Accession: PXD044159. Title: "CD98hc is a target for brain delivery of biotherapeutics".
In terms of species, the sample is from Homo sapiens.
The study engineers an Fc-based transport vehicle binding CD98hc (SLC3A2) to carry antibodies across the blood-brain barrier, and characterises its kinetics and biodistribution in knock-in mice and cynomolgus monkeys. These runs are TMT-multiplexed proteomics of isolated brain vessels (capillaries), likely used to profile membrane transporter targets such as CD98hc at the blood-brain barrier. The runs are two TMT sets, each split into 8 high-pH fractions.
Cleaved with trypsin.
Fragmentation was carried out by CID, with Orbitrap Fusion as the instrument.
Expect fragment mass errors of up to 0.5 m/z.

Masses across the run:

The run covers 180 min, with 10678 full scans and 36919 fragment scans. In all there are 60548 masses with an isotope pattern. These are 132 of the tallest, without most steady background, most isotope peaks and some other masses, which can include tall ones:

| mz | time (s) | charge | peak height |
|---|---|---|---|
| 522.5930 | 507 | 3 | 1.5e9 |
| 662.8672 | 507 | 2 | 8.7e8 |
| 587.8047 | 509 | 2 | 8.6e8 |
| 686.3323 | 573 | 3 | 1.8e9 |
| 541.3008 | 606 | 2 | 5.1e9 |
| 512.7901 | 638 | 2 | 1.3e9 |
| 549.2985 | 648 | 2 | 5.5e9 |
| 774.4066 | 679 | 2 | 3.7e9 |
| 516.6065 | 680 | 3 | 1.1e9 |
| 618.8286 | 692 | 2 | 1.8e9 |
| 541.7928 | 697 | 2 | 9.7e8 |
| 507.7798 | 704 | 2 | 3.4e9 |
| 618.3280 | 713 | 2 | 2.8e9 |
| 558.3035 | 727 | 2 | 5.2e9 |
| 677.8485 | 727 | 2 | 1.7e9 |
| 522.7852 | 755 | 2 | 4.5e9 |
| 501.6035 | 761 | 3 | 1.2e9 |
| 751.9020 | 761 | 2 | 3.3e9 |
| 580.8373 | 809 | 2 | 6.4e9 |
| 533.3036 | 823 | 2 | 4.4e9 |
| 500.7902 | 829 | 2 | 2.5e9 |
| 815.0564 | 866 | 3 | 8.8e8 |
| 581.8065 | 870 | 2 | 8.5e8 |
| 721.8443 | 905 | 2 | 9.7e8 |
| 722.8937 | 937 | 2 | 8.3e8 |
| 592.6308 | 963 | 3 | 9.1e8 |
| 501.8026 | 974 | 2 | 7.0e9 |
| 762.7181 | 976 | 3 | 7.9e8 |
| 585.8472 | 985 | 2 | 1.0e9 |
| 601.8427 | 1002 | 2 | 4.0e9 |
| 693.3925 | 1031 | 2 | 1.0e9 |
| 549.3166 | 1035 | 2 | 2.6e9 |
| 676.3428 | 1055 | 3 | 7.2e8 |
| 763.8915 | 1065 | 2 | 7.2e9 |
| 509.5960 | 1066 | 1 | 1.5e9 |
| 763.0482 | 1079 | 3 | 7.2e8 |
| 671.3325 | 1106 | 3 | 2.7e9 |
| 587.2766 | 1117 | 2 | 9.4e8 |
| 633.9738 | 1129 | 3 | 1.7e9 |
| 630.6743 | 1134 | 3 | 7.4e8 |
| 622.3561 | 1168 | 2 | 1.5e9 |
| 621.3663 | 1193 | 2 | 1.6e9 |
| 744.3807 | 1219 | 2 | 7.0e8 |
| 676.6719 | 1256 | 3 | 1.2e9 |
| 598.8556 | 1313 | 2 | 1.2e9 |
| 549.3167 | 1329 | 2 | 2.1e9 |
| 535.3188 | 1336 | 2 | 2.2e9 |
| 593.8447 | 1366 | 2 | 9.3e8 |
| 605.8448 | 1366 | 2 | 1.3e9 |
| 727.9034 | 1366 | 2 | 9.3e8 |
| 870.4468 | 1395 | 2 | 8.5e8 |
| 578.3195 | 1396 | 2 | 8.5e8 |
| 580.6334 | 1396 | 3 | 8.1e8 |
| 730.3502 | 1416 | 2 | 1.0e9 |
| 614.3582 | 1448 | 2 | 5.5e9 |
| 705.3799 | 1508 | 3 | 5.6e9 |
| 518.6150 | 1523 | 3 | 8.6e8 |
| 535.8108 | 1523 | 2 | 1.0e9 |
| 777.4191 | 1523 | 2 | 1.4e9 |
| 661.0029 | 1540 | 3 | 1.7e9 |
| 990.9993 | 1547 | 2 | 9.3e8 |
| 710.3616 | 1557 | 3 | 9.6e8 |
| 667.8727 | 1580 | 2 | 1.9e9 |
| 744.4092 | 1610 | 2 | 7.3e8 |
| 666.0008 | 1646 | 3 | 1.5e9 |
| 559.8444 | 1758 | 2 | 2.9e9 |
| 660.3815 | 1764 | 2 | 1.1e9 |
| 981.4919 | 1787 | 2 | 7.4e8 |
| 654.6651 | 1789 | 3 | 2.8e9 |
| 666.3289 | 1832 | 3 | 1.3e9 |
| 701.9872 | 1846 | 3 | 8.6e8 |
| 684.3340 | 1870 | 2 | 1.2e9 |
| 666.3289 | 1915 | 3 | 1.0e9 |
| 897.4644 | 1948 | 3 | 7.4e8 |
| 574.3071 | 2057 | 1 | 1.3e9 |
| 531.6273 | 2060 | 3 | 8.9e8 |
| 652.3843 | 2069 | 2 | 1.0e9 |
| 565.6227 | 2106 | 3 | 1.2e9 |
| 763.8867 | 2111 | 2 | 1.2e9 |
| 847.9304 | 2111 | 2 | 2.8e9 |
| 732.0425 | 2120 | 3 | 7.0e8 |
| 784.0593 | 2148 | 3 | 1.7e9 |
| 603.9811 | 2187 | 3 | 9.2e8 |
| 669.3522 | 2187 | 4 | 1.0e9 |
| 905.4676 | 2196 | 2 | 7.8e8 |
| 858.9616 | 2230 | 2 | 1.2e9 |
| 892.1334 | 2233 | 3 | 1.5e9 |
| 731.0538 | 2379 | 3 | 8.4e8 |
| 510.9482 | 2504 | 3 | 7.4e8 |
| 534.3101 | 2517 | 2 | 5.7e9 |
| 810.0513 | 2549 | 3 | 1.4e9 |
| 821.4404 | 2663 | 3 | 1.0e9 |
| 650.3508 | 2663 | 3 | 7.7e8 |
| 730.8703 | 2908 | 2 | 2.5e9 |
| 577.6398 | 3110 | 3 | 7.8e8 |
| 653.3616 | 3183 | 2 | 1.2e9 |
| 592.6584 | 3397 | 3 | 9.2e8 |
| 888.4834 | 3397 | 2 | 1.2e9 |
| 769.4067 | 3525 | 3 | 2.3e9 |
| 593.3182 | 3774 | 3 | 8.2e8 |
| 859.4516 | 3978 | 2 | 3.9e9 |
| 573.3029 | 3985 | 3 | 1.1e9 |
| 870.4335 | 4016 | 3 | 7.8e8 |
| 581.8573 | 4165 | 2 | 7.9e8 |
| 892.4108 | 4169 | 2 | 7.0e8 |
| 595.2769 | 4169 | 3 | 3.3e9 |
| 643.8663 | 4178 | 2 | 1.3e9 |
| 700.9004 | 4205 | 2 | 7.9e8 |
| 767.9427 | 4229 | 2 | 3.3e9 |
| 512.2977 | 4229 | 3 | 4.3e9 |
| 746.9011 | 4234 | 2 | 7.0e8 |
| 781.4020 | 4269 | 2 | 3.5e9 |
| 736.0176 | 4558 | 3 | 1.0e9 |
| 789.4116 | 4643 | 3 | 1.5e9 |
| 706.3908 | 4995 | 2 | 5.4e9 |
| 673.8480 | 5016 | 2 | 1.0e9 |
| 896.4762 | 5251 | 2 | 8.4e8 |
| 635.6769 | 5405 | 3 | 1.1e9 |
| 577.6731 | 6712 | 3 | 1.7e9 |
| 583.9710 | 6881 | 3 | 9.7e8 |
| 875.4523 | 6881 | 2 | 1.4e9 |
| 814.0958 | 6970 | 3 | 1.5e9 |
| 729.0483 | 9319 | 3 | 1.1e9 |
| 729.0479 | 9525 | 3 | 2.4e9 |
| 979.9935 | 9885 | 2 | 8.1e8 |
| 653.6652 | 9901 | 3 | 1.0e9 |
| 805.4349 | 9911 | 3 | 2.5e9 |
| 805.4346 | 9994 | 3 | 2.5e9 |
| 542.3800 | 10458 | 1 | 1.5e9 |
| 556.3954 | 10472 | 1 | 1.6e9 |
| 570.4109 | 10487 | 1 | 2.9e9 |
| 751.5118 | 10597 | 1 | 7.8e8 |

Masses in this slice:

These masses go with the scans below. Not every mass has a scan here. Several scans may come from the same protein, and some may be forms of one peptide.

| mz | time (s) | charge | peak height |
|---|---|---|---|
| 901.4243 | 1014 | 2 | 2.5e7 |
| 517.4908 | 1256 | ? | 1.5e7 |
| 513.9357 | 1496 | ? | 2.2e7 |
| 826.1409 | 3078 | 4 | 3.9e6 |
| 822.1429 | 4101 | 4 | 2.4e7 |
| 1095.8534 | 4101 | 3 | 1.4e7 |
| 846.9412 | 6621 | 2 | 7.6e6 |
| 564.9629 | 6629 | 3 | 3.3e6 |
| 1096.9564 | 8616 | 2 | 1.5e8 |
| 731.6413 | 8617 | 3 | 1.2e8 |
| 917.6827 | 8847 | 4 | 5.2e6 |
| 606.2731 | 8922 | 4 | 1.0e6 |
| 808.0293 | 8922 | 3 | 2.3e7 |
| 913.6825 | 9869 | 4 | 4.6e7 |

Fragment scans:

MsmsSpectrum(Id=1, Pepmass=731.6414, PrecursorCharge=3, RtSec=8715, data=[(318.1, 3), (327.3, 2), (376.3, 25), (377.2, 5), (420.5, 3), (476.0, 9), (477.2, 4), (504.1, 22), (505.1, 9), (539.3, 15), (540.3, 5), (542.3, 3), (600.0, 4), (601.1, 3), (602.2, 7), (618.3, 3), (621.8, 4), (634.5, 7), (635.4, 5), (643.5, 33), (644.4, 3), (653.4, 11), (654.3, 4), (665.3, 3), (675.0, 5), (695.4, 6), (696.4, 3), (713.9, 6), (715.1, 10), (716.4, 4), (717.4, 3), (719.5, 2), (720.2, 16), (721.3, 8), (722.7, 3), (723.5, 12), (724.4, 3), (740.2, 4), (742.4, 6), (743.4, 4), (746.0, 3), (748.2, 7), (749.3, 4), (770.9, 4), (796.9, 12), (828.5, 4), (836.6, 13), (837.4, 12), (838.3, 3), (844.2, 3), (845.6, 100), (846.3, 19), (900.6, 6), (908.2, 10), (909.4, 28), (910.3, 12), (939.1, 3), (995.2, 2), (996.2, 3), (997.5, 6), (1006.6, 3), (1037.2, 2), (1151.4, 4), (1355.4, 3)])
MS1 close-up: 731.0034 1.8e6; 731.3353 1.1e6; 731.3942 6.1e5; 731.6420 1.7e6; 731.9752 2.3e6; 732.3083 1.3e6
ID: DSDWPFC[Carbamidomethyl]SDEDWNYK[TMT6plex]
Match confidence: 99%
Competing matches: none found
Protein: Fibrinogen alpha chain (FGA, P02671)
Explained peaks: b3 (318.1); y3(2+) (327.3); y1 (376.3); y1 iso1 (377.2); a4 (476.0); b4 (504.1); b4 iso1 (505.1); y2 (539.3); y2 iso1 (540.3); y6(2+) (542.3); y7(2+) (600.0); y8(2+) (643.5); y3 (653.4); y3 iso1 (654.3); a6 (720.2); y9(2+) (723.5); b6 (748.2); b6 iso1 (749.3); b12(2+) (770.9); y10(2+) (796.9); y11-H2O(2+) or y11-NH3(2+) (836.6); y11(2+) (845.6); b7 (908.2); b14(2+) (909.4)

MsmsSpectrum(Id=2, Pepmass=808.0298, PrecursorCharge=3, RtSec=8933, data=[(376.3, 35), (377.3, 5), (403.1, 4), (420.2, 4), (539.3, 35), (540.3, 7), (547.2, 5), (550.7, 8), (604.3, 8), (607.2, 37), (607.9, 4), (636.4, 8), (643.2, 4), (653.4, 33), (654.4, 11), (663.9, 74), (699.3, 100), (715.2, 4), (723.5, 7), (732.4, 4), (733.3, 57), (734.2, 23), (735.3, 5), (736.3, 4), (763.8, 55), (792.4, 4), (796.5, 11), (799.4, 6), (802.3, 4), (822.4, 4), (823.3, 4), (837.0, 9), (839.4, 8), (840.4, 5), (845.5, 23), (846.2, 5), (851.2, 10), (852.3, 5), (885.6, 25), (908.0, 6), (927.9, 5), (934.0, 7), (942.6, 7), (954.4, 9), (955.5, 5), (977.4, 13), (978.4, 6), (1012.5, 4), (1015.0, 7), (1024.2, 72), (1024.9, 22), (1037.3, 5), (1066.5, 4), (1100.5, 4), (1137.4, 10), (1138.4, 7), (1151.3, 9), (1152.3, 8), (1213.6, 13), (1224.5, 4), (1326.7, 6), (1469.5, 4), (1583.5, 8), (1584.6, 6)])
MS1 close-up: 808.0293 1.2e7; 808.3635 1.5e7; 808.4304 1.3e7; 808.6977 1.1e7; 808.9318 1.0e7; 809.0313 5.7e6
Against scan 1, this peptide measures about 229.17 Da heavier. The peaks in common include scan 1's y1, y2, y3, y8(2+), y9(2+) and y11(2+). Shifted by that mass, divided by the ion's charge: scan 1's b3 to 547.2, b4 to 733.3, b6 to 977.4, b7 to 1137.4, b12(2+) to 885.6.
ID: [TMT6plex]-DSDWPFC[Carbamidomethyl]SDEDWNYK[TMT6plex]
Match confidence: 99%
Competing matches: none found
Protein: Fibrinogen alpha chain (FGA, P02671)
Explained peaks: y1 (376.3); y1 iso1 (377.3); y4(2+) (420.2); y2 (539.3); y2 iso1 (540.3); b3 (547.2); y3-NH3 (636.4); y8(2+) (643.2); y3 (653.4); y3 iso1 (654.4); y9(2+) (723.5); b4 (733.3); b4 iso1 (734.2); b11(2+) (792.4); y4-NH3 (822.4); y11-NH3(2+) (837.0); y4 (839.4); y11(2+) (845.5); b12(2+) (885.6); y5 (954.4); y5 iso1 (955.5); b6 (977.4); b6 iso1 (978.4); b14-H2O(2+) (1015.0); b14(2+) (1024.2); y6-NH3 (1066.5); b7 (1137.4); b7 iso1 (1138.4); b8 (1224.5); b11 (1583.5); b11 iso1 (1584.6)

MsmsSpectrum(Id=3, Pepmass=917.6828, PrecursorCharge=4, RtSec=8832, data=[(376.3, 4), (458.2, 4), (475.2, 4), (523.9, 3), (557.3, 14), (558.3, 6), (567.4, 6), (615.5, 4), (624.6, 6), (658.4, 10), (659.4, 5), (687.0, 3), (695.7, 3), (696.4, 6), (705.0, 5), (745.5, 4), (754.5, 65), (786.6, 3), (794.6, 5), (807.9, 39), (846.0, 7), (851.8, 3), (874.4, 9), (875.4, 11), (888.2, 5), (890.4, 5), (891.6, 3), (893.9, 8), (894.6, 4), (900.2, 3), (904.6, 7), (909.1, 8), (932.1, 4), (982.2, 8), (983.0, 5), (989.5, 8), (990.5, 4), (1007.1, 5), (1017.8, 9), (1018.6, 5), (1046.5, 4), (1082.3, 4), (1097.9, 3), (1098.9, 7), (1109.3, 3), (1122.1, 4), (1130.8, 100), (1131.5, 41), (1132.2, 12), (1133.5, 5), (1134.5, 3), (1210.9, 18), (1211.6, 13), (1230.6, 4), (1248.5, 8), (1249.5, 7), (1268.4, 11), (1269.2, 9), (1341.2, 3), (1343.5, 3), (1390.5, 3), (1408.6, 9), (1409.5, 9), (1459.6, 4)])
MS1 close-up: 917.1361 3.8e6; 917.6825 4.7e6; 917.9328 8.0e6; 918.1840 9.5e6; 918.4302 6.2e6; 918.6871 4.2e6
ID: none found

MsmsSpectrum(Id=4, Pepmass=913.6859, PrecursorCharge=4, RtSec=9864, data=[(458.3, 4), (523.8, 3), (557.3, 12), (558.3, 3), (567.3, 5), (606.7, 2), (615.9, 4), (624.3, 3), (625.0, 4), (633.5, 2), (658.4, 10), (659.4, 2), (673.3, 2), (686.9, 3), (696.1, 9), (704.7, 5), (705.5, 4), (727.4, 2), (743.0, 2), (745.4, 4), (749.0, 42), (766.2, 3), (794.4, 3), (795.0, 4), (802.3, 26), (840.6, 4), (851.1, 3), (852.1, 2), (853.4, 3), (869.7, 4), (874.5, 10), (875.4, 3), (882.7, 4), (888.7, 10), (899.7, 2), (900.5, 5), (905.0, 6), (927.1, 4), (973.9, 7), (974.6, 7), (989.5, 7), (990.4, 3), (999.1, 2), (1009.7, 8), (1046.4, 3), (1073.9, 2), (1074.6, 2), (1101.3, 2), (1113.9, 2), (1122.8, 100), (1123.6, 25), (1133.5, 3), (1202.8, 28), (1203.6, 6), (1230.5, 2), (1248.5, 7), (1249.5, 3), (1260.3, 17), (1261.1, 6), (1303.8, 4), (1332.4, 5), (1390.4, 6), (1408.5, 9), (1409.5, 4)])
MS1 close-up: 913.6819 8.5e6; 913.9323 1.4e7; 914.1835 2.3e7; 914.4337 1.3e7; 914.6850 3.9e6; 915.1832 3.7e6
ID: [TMT6plex]-EVVTSEDGSDC[Carbamidomethyl]PEAMDLGTLSGIGTLDGFR[Deamidated]HR
Match confidence: 25%
Competing matches: none found
Protein: Fibrinogen alpha chain (FGA, P02671), if the peptide is right
Explained peaks: b2 (458.3); b3 (557.3); b3 iso1 (558.3); b4 (658.4); b4 iso1 (659.4); y5 (673.3); b5-H2O (727.4); b5 (745.4); y21(3+) (749.0); y15(2+) (794.4); y22(3+) (802.3); y16(2+) (851.1); b6 (874.5); b6 iso1 (875.4); y25(3+) (888.7); y18(2+) (973.9); b7 (989.5); b7 iso1 (990.4); y19(2+) (1009.7); b8 (1046.4); y21(2+) (1122.8); b9 (1133.5); y22(2+) (1202.8); b10 (1248.5); b10 iso1 (1249.5); y23(2+) (1260.3); y24(2+) (1303.8); b11 (1408.5); b11 iso1 (1409.5)

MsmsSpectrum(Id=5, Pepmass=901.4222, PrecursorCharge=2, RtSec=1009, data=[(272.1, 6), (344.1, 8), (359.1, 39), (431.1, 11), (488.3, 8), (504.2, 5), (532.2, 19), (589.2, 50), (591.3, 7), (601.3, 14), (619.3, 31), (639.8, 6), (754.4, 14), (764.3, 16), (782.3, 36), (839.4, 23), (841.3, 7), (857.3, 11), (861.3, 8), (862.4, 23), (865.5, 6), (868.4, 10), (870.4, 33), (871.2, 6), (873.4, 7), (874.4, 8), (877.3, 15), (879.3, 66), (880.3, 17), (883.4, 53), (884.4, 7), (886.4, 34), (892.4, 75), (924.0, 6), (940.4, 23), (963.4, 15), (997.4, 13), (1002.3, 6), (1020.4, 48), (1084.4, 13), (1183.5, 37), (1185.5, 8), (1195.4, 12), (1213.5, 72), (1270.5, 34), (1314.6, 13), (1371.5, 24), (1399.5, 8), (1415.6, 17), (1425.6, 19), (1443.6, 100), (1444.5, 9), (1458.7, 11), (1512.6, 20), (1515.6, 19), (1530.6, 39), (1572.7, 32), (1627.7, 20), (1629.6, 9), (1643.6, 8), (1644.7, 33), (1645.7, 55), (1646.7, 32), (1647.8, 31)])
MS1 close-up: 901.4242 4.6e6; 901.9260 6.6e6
ID: [TMT6plex]-GGSTSYGTGSETESPR
Match confidence: 99%
Competing matches: none found
Protein: Fibrinogen alpha chain (FGA, P02671)
Explained peaks: y2 (272.1); b2 (344.1); y3 (359.1); b3 (431.1); y4 (488.3); a4 (504.2); b4 (532.2); y5 (589.2); a5 (591.3); b5-H2O (601.3); b5 (619.3); a6 (754.4); b6-H2O (764.3); b6 (782.3); b7 (839.4); y8 (862.4); parent-H2O(2+) (892.4); b8 (940.4); y9 (963.4); b9 (997.4); y10-H2O (1002.3); y10 (1020.4); b10 (1084.4); y11 (1183.5); a11 (1185.5); b11-H2O (1195.4); b11 (1213.5); y12 (1270.5); b12 (1314.6); y13 (1371.5); a13 (1415.6); b13-H2O (1425.6); b13 (1443.6); b13 iso1 (1444.5); y14 (1458.7); b14-H2O (1512.6); y15 (1515.6); b14 (1530.6); b15 (1627.7)

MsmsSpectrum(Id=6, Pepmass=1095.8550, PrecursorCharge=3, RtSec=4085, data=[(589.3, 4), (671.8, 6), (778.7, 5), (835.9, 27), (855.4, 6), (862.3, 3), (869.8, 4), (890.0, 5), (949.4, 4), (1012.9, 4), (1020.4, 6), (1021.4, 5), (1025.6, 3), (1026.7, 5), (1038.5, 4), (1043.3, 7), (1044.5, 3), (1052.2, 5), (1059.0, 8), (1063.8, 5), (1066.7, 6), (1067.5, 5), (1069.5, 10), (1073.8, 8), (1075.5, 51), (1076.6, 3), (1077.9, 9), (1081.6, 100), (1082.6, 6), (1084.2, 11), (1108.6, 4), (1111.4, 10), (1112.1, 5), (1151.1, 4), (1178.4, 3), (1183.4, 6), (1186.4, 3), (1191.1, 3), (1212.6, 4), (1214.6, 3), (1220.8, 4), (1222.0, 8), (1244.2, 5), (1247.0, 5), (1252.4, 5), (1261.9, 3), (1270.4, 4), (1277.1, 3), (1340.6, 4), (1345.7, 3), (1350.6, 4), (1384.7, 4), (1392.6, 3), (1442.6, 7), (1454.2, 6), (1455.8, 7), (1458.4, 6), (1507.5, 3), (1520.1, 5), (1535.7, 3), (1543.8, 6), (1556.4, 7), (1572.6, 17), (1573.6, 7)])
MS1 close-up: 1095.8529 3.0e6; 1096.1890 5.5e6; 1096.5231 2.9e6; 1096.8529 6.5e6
ID: [TMT6plex]-MELERPGGN[Deamidated]EITRGGSTSYGTGSETESPR
Match confidence: 20%
Competing matches: [TMT6plex]-MELERPGGNEITR[Deamidated]GGSTSYGTGSETESPR (prob. 15%)
The fragments leave the site open.
Protein: Fibrinogen alpha chain (FGA, P02671), if the peptide is right
Explained peaks, taking the likeliest candidate: y5 (589.3); y8 (862.3); y10 (1020.4); y10 iso1 (1021.4); b18(2+) (1052.2); b8-H2O (1081.6); y23(2+) (1151.1); y11 (1183.4); b21(2+) (1212.6); b9 (1214.6); y12-H2O (1252.4); y12 (1270.4); y14 (1458.4); y16 (1572.6); y16 iso1 (1573.6)

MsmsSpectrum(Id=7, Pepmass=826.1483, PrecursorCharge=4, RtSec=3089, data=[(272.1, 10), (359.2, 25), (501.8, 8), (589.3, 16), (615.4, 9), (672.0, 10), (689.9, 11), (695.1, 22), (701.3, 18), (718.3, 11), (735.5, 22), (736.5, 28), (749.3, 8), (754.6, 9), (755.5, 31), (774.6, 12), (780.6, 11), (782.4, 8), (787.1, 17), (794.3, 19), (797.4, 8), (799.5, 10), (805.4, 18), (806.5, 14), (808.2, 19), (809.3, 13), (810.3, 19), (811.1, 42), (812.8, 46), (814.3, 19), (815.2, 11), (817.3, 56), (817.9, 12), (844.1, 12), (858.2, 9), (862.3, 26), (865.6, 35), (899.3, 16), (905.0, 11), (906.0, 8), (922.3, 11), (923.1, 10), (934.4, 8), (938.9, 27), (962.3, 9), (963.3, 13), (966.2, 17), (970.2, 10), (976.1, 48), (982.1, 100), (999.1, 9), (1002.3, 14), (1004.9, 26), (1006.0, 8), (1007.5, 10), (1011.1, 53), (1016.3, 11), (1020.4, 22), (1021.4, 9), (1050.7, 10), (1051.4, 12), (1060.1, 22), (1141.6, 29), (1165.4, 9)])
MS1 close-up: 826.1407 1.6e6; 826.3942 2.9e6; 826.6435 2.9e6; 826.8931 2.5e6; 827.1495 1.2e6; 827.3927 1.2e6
ID: [TMT6plex]-M[Oxidation]ELERPGGN[Deamidated]EITRGGSTSYGTGSETESPR
Match confidence: 45%
Competing matches: [TMT6plex]-M[Oxidation]ELERPGGNEITRGGSTSYGTGSETESPR with an M+1 precursor (prob. 15%); [TMT6plex]-M[Oxidation]ELERPGGNEITR[Deamidated]GGSTSYGTGSETESPR (prob. 10%); [TMT6plex]-MELER[Deamidated]P[Oxidation]GGNEITRGGSTSYGTGSETESPR (prob. 5%)
Protein: Fibrinogen alpha chain (FGA, P02671), if the peptide is right
Explained peaks, taking the likeliest candidate: y2 (272.1); y3 (359.2); y5 (589.3); y6 (718.3); y7 (805.4); y8 (862.3); y9 or y19-H2O(2+) (963.3); b16(2+) (966.2); y28(3+) (976.1); b26(3+) (982.1); b27(3+) (1011.1); y10 (1020.4); y10 iso1 (1021.4); b18(2+) (1060.1); b19(2+) (1141.6)

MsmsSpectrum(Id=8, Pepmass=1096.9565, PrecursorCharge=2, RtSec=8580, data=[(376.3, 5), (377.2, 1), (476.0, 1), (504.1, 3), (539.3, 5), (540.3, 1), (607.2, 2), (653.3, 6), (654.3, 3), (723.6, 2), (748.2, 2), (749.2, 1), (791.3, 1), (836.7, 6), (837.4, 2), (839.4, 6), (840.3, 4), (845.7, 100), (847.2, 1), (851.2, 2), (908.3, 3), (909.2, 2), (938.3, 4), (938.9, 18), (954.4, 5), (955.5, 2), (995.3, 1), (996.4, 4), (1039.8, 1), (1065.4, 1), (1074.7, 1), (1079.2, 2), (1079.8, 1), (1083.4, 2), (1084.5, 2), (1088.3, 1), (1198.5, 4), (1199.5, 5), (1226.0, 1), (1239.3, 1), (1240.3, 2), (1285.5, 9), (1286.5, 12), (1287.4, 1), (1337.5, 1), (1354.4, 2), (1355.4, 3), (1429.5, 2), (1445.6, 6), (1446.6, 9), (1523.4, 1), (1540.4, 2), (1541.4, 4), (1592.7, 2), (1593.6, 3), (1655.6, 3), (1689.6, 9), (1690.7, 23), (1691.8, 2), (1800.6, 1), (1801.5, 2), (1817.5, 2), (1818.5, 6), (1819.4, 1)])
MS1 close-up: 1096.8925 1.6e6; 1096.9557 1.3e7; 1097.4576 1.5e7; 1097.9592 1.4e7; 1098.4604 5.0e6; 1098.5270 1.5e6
The same neutral mass as scan 1, at another charge, but 2 min earlier. Shared peaks include scan 1's b4, b7, y1, y2, y3 and y11(2+).
ID: DSDWPFC[Carbamidomethyl]SDEDWNYK[TMT6plex]
Match confidence: 99%
Competing matches: none found
Protein: Fibrinogen alpha chain (FGA, P02671)
Explained peaks: y1 (376.3); y1 iso1 (377.2); b4 (504.1); y2 (539.3); y2 iso1 (540.3); y3 (653.3); y3 iso1 (654.3); y4 (839.4); y4 iso1 (840.3); y11(2+) (845.7); b7 (908.3); y12(2+) (938.3); y5 (954.4); y5 iso1 (955.5); b8 (995.3); y13(2+) (996.4); y6 (1083.4); y7 (1198.5); y8 (1285.5); b11 (1354.4); y9 (1445.6); y11 (1689.6)

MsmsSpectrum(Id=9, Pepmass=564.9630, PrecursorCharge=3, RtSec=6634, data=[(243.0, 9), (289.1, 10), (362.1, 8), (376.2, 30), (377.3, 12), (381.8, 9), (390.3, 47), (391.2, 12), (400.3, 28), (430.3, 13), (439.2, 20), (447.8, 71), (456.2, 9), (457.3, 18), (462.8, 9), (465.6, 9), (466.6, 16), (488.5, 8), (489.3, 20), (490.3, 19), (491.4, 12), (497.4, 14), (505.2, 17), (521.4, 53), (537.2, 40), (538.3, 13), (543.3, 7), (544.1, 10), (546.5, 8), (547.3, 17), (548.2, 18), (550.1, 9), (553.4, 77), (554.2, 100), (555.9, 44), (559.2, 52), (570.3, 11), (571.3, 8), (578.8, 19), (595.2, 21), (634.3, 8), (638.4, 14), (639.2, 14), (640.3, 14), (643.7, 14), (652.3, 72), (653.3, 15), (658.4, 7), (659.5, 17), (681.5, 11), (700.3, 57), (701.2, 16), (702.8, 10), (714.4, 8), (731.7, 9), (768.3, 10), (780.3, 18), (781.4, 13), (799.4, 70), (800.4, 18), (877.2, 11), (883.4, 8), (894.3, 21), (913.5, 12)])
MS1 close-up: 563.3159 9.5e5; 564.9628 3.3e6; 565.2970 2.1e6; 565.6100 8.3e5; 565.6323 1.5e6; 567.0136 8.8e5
ID: [TMT6plex]-LIDEVNQDFTNR
Match confidence: 99%
Competing matches: none found
Protein: Fibrinogen alpha chain (FGA, P02671)
Explained peaks: y2 (289.1); y3 (390.3); y3 iso1 (391.2); y7(2+) (447.8); b2 (456.2); b6(2+) (457.3); y8(2+) (497.4); b7(2+) (521.4); y4 (537.2); y4 iso1 (538.3); a3 (543.3); b3-H2O (553.4); parent-H2O(3+) (559.2); b8(2+) (578.8); y5-H2O (634.3); y5 (652.3); y5 iso1 (653.3); b4 (700.3); b4 iso1 (701.2); b10(2+) (702.8); y6 (780.3); b5 (799.4); b5 iso1 (800.4); y7 (894.3); b6 (913.5)

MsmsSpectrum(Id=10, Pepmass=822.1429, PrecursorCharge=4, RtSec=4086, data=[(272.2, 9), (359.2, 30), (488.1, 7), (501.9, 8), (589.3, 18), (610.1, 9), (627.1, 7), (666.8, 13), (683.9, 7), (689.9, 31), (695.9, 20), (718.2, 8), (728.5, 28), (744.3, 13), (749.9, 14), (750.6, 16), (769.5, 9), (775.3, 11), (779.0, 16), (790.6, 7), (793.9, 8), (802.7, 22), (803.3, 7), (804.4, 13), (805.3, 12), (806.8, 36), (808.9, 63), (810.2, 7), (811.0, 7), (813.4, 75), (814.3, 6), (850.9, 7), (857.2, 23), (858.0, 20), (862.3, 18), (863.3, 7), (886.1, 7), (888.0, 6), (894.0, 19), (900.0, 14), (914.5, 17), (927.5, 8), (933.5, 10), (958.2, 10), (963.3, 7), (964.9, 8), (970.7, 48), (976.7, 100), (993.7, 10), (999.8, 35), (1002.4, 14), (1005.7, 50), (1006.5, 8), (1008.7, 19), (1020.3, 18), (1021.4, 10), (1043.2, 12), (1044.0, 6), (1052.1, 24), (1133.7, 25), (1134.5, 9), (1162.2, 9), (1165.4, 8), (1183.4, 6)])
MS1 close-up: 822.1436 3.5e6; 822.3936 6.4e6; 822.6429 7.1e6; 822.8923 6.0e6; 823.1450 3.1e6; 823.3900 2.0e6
Against scan 5, the neutral mass is about 1483.71 Da heavier. Shared peaks include scan 5's y2, y3, y4, y5, y8, y9, y10 and y11.
ID: [TMT6plex]-MELERPGGNEITR[Deamidated]GGSTSYGTGSETESPR
Match confidence: 60%
Competing matches: [TMT6plex]-MELERPGGN[Deamidated]EITRGGSTSYGTGSETESPR (prob. 25%)
The fragments leave the site open.
Protein: Fibrinogen alpha chain (FGA, P02671)
Explained peaks, taking the likeliest candidate: y2 (272.2); y3 (359.2); y4 (488.1); y5 (589.3); b15(3+) (610.1); y6 (718.2); b11(2+) (728.5); b20(3+) (775.3); b12(2+) (779.0); b21(3+) (808.9); y8 (862.3); y8 iso1 (863.3); b14(2+) (886.1); b24(3+) (900.0); b15(2+) (914.5); b16(2+) (958.2); y9 (963.3); b26(3+) (976.7); y10-H2O (1002.4); b27(3+) (1005.7); b17(2+) (1008.7); y10 (1020.3); y10 iso1 (1021.4); b18-H2O(2+) (1043.2); b18(2+) (1052.1); b19(2+) (1133.7); b20(2+) (1162.2); y11-H2O (1165.4); y11 (1183.4)

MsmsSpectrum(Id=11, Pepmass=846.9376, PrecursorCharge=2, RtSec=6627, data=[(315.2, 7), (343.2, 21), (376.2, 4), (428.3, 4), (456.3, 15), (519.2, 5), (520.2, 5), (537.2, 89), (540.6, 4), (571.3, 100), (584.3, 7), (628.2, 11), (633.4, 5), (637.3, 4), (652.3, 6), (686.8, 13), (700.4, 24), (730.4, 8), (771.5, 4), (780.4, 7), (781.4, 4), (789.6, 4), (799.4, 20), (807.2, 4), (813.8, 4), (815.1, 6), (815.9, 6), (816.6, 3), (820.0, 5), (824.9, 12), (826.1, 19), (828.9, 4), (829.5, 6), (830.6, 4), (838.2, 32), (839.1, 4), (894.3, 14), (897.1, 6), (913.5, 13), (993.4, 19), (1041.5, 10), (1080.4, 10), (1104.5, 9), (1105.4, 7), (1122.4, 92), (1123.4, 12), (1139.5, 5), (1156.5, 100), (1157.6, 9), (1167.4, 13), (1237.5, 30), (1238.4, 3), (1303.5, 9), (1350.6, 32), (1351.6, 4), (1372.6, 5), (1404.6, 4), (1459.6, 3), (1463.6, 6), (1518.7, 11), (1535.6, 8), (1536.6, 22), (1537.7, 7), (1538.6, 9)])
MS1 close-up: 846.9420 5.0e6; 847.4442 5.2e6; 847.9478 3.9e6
The same neutral mass as scan 9, in a different charge state and at about the same time. Shared peaks include that scan's b2, b4, b5, b6, y4, y5, y6 and y7.
ID: [TMT6plex]-LIDEVNQDFTNR
Match confidence: 99%
Competing matches: none found
Protein: Fibrinogen alpha chain (FGA, P02671)
Explained peaks: a1 (315.2); b1 (343.2); a2 (428.3); b2 (456.3); y4-H2O (519.2); y4-NH3 (520.2); y4 (537.2); b3 (571.3); y5 (652.3); b4 (700.4); a5 (771.5); y6 (780.4); b5 (799.4); parent-H2O(2+) (838.2); y7 (894.3); b6 (913.5); y8 (993.4); b7 (1041.5); y9-H2O (1104.5); y9 (1122.4); y9 iso1 (1123.4); b8-NH3 (1139.5); b8 (1156.5); b8 iso1 (1157.6); y10 (1237.5); y10 iso1 (1238.4); b9 (1303.5); y11 (1350.6); y11 iso1 (1351.6); b10 (1404.6); b11 (1518.7)

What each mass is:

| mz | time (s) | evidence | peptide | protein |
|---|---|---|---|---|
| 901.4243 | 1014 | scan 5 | [TMT6plex]-GGSTSYGTGSETESPR | FGA |
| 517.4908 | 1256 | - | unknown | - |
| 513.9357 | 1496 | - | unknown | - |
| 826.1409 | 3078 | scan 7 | [TMT6plex]-M[Oxidation]ELERPGGN[Deamidated]EITRGGSTSYGTGSETESPR (only a guess) | FGA, if the peptide is right |
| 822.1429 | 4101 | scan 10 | [TMT6plex]-MELERPGGNEITR[Deamidated]GGSTSYGTGSETESPR (site uncertain) | FGA |
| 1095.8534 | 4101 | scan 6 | [TMT6plex]-MELERPGGN[Deamidated]EITRGGSTSYGTGSETESPR (only a guess) | FGA, if the peptide is right |
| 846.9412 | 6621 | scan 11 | [TMT6plex]-LIDEVNQDFTNR | FGA |
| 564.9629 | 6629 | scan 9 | [TMT6plex]-LIDEVNQDFTNR | FGA |
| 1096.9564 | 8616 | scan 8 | DSDWPFC[Carbamidomethyl]SDEDWNYK[TMT6plex] | FGA |
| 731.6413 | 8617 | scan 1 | DSDWPFC[Carbamidomethyl]SDEDWNYK[TMT6plex] | FGA |
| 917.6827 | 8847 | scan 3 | unknown | - |
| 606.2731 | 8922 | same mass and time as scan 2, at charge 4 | [TMT6plex]-DSDWPFC[Carbamidomethyl]SDEDWNYK[TMT6plex] | FGA |
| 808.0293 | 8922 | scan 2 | [TMT6plex]-DSDWPFC[Carbamidomethyl]SDEDWNYK[TMT6plex] | FGA |
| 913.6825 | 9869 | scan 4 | [TMT6plex]-EVVTSEDGSDC[Carbamidomethyl]PEAMDLGTLSGIGTLDGFR[Deamidated]HR (only a guess) | FGA, if the peptide is right |

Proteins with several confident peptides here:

- Scans 1, 2, 5, 8, 9, 10 and 11: 4 peptides of Fibrinogen alpha chain (FGA, P02671). These scans cover residues 49-63, 73-84 and 259-287 of its 866 residues. Scans 4, 6 and 7 may belong here too.